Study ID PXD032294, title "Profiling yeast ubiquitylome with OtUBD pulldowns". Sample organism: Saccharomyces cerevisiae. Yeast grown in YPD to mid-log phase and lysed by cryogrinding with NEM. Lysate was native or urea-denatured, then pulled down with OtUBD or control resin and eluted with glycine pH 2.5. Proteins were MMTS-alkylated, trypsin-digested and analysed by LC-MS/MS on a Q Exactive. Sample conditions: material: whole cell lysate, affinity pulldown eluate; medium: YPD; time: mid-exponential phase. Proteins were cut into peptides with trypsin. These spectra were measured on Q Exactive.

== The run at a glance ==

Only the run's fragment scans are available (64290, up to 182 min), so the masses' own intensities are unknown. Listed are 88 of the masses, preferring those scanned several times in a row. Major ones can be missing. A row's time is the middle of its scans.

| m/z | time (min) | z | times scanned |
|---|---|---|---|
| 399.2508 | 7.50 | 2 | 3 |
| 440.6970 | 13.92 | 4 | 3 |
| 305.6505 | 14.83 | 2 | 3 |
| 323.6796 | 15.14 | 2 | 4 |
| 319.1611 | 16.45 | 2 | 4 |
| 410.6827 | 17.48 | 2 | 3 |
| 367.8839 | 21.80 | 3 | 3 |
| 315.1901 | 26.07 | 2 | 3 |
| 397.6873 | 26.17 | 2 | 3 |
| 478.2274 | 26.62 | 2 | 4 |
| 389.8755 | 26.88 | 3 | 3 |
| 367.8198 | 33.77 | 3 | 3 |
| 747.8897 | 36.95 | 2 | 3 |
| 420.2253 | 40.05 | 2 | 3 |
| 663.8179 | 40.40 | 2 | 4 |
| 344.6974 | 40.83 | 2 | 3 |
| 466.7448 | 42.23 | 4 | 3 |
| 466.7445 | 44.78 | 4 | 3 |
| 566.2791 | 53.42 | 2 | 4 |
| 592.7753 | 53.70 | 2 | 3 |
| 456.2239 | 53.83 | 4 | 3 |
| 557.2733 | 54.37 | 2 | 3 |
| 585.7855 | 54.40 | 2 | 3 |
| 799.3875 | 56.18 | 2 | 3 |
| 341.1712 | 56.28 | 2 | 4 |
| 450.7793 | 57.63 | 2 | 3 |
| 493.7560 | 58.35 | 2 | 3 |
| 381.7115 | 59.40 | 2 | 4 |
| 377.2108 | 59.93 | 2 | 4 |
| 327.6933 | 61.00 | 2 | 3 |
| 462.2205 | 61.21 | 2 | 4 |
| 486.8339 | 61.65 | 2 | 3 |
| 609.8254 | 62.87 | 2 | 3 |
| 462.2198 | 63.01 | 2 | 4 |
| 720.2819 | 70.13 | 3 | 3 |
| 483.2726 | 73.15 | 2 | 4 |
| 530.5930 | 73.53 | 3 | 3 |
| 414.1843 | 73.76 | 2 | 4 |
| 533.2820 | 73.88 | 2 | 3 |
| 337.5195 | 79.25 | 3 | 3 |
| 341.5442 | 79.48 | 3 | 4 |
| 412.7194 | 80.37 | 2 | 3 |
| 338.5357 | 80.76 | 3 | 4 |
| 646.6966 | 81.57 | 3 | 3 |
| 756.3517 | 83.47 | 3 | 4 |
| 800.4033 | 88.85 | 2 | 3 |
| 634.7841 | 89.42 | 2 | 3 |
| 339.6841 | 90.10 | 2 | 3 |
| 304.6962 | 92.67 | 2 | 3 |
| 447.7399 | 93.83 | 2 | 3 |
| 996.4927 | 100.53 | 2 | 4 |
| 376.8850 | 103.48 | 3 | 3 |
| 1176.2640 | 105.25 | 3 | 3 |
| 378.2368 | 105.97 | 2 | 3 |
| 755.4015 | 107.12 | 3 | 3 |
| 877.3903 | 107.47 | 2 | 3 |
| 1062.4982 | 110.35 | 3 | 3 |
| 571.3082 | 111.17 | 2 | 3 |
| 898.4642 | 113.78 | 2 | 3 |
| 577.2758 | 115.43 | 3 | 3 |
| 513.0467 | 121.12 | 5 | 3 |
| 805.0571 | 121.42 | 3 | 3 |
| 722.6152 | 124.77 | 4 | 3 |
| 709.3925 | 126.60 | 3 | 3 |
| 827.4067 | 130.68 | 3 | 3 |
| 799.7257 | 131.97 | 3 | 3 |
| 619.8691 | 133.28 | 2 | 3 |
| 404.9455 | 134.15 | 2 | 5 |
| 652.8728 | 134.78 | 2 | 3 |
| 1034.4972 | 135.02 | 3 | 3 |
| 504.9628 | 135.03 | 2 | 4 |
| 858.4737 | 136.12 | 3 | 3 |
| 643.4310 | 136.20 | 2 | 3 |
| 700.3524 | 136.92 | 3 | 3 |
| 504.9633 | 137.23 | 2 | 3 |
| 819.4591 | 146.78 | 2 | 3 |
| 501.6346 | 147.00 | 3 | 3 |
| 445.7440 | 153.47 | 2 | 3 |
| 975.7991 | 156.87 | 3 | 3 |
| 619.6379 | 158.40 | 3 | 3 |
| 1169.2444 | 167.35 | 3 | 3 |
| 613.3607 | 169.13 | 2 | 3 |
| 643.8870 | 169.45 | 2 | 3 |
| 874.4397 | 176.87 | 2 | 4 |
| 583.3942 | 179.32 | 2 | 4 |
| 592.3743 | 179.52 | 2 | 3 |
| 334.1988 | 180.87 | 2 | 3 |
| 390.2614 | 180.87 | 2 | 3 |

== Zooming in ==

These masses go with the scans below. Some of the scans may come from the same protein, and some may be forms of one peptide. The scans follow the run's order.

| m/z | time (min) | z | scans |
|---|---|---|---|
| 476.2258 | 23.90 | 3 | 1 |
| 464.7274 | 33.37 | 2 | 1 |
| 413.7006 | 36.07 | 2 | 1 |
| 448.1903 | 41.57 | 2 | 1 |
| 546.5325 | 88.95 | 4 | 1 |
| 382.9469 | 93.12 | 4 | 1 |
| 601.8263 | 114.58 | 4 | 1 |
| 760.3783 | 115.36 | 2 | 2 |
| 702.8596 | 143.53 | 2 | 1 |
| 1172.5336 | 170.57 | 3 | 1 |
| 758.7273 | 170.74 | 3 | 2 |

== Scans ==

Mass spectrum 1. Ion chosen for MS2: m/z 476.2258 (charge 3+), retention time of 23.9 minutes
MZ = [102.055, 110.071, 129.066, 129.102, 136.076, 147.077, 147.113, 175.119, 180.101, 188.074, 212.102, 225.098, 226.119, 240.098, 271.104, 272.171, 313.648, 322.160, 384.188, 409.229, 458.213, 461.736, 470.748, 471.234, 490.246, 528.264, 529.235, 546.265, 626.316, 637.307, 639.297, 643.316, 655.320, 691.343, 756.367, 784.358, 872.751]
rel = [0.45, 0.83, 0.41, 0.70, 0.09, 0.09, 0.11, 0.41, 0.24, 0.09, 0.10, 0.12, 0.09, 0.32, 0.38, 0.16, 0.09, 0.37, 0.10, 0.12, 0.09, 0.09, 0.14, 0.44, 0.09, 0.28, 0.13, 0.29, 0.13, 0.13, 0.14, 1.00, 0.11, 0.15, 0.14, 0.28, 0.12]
Annotation:
mz,ion
102.055,imm E
175.119,y1
313.648,y5-NH3²⁺
322.160,y5²⁺
471.234,b4
529.235,y4-NH3
546.265,y4
637.307,b6-H2O
643.316,y5
655.320,b6
756.367,a7
784.358,b7
Proposed sequence: QRGEPSEPQQDR
Confidence: strong
Competing matches: none

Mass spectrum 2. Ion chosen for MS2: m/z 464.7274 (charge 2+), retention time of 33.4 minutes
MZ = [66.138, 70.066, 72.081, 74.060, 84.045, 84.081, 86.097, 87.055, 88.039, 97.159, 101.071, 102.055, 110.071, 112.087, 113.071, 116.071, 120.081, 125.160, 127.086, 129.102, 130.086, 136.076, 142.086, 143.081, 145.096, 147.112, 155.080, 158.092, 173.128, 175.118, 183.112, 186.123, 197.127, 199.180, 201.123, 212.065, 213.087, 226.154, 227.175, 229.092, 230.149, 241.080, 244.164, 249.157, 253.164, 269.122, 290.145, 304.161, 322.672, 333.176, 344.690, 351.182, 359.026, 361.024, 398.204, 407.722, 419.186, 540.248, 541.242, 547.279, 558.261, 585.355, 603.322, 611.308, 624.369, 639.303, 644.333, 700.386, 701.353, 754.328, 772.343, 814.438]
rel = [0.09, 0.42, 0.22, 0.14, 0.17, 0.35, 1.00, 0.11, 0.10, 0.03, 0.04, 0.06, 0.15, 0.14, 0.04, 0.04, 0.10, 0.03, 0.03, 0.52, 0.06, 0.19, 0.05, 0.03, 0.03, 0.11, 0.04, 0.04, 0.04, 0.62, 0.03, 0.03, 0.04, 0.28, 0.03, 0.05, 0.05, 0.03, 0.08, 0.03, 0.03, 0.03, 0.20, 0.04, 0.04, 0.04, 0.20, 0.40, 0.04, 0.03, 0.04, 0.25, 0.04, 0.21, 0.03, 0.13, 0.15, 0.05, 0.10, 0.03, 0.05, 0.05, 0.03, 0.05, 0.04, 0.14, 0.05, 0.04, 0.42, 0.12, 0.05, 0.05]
Annotation:
mz,ion
84.045,a1
86.097,imm L/I
88.039,imm D
101.071,imm Q
102.055,imm E
112.087,imm R-NH3
158.092,y1-NH3
175.118,y1
213.087,a2
241.080,b2
290.145,y2
344.690,y5²⁺
419.186,y3
558.261,y4-NH3
611.308,a5
639.303,b5
754.328,b6
Proposed sequence: (-17.03)-QELREDR
Confidence: strong
Competing matches: none

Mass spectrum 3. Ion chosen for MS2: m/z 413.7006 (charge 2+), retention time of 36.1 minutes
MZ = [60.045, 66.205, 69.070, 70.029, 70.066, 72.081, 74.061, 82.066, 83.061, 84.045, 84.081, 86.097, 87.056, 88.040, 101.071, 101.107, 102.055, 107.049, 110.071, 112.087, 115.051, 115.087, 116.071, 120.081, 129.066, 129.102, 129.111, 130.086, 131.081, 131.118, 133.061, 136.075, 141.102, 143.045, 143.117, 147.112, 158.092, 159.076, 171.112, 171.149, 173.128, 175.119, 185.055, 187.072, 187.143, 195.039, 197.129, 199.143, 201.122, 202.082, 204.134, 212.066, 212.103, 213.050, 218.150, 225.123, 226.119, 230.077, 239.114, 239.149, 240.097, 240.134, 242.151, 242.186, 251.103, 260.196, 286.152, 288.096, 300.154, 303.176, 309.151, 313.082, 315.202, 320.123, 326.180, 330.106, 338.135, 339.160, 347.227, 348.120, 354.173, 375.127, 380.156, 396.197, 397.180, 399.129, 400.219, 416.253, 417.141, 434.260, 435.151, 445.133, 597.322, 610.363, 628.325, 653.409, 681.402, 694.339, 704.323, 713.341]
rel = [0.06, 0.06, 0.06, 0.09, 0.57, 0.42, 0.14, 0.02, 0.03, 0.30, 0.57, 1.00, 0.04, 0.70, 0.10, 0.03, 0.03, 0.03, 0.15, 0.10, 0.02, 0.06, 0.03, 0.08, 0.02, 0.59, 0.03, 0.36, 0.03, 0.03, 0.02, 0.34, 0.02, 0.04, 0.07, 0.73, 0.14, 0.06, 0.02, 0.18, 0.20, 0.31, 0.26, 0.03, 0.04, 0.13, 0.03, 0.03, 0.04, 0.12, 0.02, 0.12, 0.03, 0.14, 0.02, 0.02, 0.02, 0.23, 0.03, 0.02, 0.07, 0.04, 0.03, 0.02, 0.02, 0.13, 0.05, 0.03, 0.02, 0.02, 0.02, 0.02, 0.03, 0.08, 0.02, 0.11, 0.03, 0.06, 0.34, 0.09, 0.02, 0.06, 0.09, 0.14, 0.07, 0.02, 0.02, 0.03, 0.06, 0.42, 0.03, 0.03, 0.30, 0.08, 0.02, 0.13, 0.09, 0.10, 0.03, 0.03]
Annotation:
mz,ion
60.045,imm S
84.081,imm K-NH3
86.097,imm L/I
87.056,imm N
88.040,a1
101.107,imm K
129.102,y1-H2O
130.086,y1-NH3
136.075,imm Y
147.112,y1
173.128,internal SL-CO
201.122,internal SL
202.082,a2
212.066,b2-H2O
213.050,b2-NH3
230.077,b2
242.186,y2-H2O
251.103,internal YS
260.196,y2
320.123,internal YSS-H2O
338.135,internal YSS
347.227,y3
375.127,b3-H2O
416.253,y4-H2O
434.260,y4
597.322,y5
694.339,y6-NH3
Proposed sequence: DNYSSLK
Confidence: very strong
Competing matches: none

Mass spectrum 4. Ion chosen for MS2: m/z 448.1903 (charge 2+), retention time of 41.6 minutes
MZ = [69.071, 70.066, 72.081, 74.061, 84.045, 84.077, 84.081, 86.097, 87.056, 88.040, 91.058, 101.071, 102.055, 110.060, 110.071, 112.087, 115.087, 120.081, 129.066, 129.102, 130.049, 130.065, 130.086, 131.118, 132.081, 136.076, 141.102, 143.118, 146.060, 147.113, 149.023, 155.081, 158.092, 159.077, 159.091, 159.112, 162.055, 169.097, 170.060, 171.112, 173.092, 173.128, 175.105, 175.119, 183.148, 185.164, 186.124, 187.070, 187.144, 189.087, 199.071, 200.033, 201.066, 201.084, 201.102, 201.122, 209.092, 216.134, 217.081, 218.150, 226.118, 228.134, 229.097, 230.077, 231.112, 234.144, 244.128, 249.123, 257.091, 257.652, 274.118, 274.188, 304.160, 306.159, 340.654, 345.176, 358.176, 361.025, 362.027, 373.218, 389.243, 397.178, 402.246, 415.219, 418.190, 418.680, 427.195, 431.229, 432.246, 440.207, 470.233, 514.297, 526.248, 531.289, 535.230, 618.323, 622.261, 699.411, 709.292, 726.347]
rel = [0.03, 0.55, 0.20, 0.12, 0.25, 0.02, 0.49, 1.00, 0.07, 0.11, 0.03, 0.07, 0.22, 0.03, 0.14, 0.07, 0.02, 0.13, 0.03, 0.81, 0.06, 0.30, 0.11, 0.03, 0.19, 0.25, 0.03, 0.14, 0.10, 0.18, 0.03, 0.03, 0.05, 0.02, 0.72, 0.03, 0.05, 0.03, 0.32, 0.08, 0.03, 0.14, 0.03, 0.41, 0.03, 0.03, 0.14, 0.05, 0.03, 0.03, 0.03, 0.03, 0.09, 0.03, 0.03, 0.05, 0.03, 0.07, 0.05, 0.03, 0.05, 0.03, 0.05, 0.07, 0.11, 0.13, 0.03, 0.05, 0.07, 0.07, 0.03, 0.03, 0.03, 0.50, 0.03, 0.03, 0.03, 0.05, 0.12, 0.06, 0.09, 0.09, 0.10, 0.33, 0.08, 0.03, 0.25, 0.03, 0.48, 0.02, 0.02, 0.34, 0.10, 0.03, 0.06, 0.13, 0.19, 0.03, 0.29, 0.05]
Annotation:
mz,ion
87.056,imm N
88.040,imm D
112.087,imm R-NH3
158.092,y1-NH3
159.091,imm W
175.119,y1
274.118,b2
306.159,y2
535.230,y4
622.261,y5
709.292,y6
Proposed sequence: WSSNDMR
Confidence: very strong
Competing matches: none

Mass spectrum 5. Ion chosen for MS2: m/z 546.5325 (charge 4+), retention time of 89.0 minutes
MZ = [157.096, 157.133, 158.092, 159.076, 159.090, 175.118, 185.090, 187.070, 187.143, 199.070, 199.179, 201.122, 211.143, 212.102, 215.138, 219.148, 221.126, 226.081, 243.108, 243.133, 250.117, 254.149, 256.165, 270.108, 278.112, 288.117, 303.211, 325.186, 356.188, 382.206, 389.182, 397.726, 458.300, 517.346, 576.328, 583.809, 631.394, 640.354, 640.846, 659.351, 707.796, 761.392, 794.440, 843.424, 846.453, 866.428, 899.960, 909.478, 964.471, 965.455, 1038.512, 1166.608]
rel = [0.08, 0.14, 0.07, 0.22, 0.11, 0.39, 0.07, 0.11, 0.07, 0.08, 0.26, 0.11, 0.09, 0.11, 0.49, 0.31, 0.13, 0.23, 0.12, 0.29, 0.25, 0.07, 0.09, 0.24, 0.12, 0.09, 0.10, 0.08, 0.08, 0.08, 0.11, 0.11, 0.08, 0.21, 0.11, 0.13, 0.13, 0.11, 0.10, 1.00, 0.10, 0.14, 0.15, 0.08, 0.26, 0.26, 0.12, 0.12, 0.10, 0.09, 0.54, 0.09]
Annotation:
mz,ion
158.092,y1-NH3
175.118,y1
256.165,b3
303.211,y2
356.188,internal NQL
397.726,y6²⁺
517.346,y4
583.809,y9²⁺
631.394,y5
640.354,y10²⁺
761.392,y12²⁺
794.440,y6
899.960,y14²⁺
909.478,y7
964.471,y15²⁺
1038.512,y8
1166.608,y9
Proposed sequence: AAIENYNQLKEDYNTLKR
Confidence: very strong
Competing matches: none

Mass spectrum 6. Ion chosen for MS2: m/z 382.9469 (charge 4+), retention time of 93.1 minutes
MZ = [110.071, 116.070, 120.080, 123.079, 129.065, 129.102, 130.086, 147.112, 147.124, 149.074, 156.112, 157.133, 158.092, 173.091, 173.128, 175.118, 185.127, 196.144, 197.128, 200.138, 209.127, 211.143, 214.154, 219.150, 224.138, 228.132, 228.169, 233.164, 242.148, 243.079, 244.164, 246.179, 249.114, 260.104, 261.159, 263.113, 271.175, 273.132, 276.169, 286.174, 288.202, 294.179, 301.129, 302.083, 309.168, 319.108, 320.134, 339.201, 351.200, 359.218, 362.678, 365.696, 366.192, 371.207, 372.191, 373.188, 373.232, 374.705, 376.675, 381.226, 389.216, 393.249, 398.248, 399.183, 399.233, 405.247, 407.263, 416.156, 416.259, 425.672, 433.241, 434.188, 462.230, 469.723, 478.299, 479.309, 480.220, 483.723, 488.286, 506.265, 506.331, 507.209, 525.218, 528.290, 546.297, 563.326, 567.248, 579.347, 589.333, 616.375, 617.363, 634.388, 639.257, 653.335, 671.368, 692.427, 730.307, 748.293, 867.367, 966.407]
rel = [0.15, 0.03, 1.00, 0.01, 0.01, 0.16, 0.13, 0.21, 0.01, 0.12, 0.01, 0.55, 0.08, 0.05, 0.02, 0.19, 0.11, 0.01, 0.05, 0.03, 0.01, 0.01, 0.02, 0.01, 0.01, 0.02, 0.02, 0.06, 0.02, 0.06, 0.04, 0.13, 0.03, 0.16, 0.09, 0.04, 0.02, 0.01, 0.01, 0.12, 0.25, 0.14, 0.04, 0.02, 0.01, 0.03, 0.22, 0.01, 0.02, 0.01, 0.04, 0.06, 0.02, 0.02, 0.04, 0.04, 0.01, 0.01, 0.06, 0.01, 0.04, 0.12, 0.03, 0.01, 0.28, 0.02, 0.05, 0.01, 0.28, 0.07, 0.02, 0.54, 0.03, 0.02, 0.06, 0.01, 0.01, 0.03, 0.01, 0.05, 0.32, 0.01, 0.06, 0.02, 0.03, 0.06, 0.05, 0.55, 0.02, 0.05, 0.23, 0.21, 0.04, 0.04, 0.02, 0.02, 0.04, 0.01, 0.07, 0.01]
Annotation:
mz,ion
110.071,imm H
120.080,imm F
158.092,y1-NH3
175.118,y1
200.138,internal NL-CO
214.154,internal QL-CO
228.132,internal NL
242.148,internal QL
263.113,b4²⁺
271.175,y2-NH3
273.132,a2
288.202,y2
301.129,b2
320.134,b5²⁺
376.675,b6²⁺
389.216,y6²⁺
398.248,y3-H2O
399.233,y3-NH3
416.259,y3
425.672,b7-NH3²⁺
434.188,b7²⁺
480.220,internal HNLD
483.723,b8²⁺
488.286,internal VFQL
507.209,b4-H2O
525.218,b4
546.297,y4-NH3
563.326,y4
639.257,b5
867.367,b7
Proposed sequence: HYSHNLDVFQLR
Confidence: very strong
Competing matches: none

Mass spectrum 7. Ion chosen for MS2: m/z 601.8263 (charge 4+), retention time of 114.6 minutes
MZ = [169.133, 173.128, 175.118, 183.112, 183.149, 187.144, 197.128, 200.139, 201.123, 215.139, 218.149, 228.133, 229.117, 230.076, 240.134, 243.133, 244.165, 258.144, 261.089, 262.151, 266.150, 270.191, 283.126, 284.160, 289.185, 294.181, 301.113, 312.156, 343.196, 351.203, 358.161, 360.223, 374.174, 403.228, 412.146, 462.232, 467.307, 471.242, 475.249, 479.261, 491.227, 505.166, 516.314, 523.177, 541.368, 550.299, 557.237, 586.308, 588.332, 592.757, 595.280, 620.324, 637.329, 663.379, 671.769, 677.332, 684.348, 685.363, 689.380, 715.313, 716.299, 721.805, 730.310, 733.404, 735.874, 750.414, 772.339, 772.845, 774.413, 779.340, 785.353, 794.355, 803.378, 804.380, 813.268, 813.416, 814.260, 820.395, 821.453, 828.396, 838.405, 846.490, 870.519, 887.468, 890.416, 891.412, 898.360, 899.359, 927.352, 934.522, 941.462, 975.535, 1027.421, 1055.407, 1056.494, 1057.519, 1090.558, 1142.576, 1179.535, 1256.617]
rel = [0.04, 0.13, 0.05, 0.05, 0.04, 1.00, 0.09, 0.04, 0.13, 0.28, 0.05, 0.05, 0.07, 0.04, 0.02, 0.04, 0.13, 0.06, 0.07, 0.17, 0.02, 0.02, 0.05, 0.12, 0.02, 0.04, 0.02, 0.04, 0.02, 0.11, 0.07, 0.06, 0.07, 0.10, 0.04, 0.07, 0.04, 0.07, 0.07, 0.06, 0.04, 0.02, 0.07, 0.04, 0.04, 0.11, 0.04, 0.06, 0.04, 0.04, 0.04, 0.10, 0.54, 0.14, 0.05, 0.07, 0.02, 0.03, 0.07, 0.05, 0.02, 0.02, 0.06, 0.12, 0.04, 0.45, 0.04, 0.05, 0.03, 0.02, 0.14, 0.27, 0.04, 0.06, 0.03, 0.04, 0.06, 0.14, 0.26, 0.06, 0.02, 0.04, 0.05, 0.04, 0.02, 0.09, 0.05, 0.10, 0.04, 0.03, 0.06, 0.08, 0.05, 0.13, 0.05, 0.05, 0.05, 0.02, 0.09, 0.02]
Annotation: none made
Proposed sequence: unknown

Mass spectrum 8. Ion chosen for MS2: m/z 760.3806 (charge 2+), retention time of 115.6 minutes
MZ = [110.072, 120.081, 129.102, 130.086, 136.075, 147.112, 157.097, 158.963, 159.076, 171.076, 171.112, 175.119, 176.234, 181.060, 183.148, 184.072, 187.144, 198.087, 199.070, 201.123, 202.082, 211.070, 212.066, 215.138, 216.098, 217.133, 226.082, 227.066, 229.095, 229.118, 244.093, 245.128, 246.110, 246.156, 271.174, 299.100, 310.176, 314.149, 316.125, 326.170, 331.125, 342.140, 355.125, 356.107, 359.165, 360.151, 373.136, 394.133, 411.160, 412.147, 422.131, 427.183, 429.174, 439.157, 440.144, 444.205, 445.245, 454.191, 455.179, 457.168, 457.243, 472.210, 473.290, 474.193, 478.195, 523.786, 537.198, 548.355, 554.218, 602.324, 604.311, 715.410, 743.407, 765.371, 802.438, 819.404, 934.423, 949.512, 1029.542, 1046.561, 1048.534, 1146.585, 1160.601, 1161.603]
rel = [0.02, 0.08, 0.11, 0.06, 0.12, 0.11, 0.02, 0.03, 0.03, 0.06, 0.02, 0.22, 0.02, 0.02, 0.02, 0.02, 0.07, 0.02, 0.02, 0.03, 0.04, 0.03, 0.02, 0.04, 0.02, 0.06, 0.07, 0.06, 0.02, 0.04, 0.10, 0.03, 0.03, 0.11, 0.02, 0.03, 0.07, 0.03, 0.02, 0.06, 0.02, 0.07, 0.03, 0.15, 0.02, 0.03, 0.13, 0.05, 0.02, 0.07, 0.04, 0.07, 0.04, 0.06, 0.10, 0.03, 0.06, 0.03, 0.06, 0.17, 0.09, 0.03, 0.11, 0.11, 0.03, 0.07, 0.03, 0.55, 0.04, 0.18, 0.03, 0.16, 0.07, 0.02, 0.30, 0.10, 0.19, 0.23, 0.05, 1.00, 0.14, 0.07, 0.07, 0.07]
Annotation:
mz,ion
120.081,imm F
159.076,b2
175.119,y1
184.072,internal SN-H2O
201.123,internal SL
202.082,internal SN
217.133,internal PF-CO
229.095,internal NN
245.128,internal PF
246.110,b3
246.156,y2
316.125,internal SNN
342.140,b4-H2O
360.151,b4
444.205,internal SLEN
445.245,internal PFSL
457.168,b5-NH3
474.193,b5
523.786,y9²⁺
554.218,b6-NH3
602.324,y5
715.410,y6
802.438,y7
949.512,y8
1029.542,y9-NH3
1046.561,y9
1160.601,y10
1161.603,y10 M+1
Proposed sequence: TGSNNPFSLENIAR
Confidence: very strong
Competing matches: none
Likely interfering peptide: QDEVIDSQFFYK (2+, m/z 759.86): y1 147.112, b2 244.093, y2 310.176, b3 373.136, y3 457.243, y4 604.311, y6 819.404, y7 934.423, y9 1146.585

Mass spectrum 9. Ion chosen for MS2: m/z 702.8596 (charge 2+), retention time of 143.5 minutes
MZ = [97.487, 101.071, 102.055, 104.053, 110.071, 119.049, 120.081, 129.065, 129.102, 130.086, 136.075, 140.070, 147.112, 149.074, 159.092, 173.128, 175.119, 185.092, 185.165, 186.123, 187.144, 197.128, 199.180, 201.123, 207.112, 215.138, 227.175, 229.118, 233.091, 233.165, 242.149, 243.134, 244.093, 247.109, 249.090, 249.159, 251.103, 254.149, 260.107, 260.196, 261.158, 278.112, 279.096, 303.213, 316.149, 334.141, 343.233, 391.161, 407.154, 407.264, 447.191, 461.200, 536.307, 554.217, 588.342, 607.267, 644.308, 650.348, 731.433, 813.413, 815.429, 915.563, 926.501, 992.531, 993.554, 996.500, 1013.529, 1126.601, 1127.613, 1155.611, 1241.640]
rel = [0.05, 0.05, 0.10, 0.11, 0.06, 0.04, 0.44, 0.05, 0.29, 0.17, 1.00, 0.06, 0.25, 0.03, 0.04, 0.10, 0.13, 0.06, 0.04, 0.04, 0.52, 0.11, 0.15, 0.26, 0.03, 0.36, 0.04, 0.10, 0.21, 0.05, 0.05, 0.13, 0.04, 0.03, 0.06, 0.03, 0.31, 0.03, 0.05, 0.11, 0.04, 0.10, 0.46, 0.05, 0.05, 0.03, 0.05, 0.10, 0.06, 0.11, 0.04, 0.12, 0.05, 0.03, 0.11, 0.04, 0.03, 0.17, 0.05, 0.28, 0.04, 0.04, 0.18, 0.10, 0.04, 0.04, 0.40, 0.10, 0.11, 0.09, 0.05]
Annotation:
mz,ion
102.055,imm E
120.081,imm F
129.102,y1-H2O
130.086,y1-NH3
136.075,imm Y
147.112,y1
173.128,internal IS-CO
201.123,internal IS
229.118,internal DI
233.165,internal FL-CO
244.093,internal NE
251.103,a2
260.196,y2
261.158,internal FL
278.112,internal YN
279.096,b2
316.149,internal DIS
391.161,internal NEF
407.154,internal YNE
407.264,y3
461.200,b4-H2O
536.307,y4
650.348,y5
813.413,y6
926.501,y7
996.500,y8-NH3
1013.529,y8
1241.640,y10
Proposed sequence: YDISLYNEFLK
Confidence: strong
Competing matches: none

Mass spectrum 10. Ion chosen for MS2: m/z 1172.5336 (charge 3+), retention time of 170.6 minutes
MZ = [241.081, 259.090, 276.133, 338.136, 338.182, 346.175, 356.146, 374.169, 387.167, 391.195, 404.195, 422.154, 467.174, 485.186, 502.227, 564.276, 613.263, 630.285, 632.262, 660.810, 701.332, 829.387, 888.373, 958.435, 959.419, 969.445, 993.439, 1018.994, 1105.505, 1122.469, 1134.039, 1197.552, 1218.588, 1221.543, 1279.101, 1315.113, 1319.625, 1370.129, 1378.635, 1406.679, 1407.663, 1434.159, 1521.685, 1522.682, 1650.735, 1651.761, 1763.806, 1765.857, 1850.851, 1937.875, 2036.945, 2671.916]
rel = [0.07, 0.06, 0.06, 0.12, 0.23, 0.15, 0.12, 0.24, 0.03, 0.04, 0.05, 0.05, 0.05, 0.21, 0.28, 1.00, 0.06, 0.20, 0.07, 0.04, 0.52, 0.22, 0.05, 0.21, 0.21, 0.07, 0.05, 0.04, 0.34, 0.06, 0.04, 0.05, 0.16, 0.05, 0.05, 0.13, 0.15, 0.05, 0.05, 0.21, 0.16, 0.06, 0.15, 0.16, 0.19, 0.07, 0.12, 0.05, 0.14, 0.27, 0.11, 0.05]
Annotation:
mz,ion
241.081,b2-H2O
259.090,b2
276.133,internal FQ
338.136,b3-H2O
338.182,y2
356.146,b3
374.169,internal PEF
404.195,internal FQQ
422.154,internal YEE
467.174,b4-H2O
485.186,b4
502.227,internal PEFQ
564.276,y4
630.285,internal PEFQQ
632.262,b5
701.332,y5
829.387,y6
888.373,b7
958.435,y7
959.419,b8
969.445,y16²⁺
1018.994,y17²⁺
1105.505,y8
1122.469,b9
1197.552,y20²⁺
1218.588,y9
1279.101,y21²⁺
1319.625,y10
1370.129,y23-NH3²⁺
1378.635,y23²⁺
1406.679,y11
1434.159,y24-NH3²⁺
1521.685,y12
1522.682,y12 M+1
1650.735,y13
1763.806,y14
1850.851,y15
1937.875,y16
2036.945,y17
Proposed sequence: (+42.01)-SEPEFQQAYEEVVSSLEDSTLFEQHPEYR
Confidence: very strong
Competing matches: none

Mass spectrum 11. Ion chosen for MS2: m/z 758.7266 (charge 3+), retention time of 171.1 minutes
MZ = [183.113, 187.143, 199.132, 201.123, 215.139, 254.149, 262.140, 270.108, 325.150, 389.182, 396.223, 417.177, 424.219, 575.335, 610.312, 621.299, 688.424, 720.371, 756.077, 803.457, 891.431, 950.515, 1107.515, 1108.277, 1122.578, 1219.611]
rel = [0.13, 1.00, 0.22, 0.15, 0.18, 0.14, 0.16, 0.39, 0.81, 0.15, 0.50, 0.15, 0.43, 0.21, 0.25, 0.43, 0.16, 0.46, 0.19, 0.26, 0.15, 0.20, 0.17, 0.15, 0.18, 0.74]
Annotation: none made
Proposed sequence: no reliable match

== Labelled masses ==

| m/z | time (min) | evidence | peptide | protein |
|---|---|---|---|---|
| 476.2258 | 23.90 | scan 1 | QRGEPSEPQQDR | YAP1802 |
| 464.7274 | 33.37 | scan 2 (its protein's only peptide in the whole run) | (-17.03)-QELREDR | HMO1 (rests on one peptide) |
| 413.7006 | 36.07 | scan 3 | DNYSSLK | YAP1802 |
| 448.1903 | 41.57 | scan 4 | WSSNDMR | YAP1802 |
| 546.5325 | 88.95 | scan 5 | AAIENYNQLKEDYNTLKR | SEC2 |
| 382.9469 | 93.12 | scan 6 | HYSHNLDVFQLR | YAP1802 |
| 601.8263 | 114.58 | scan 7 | unassigned | - |
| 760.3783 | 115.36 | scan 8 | TGSNNPFSLENIAR | YAP1802 |
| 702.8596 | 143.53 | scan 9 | YDISLYNEFLK | SEC2 |
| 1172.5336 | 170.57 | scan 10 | (+42.01)-SEPEFQQAYEEVVSSLEDSTLFEQHPEYR | GDH1 |
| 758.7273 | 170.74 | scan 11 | unassigned | - |

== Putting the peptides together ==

- Scans 1, 3, 4, 6 and 8: 5 peptides of Clathrin coat assembly protein AP180B (YAP1802, P53309). These scans cover residues 79-90, 98-104, 130-136, 270-281 and 449-462 of its 568 residues.
- Scans 5 and 9: 2 peptides of Rab guanine nucleotide exchange factor SEC2 (SEC2, P17065). These scans cover residues 47-64 and 218-228 of its 759 residues.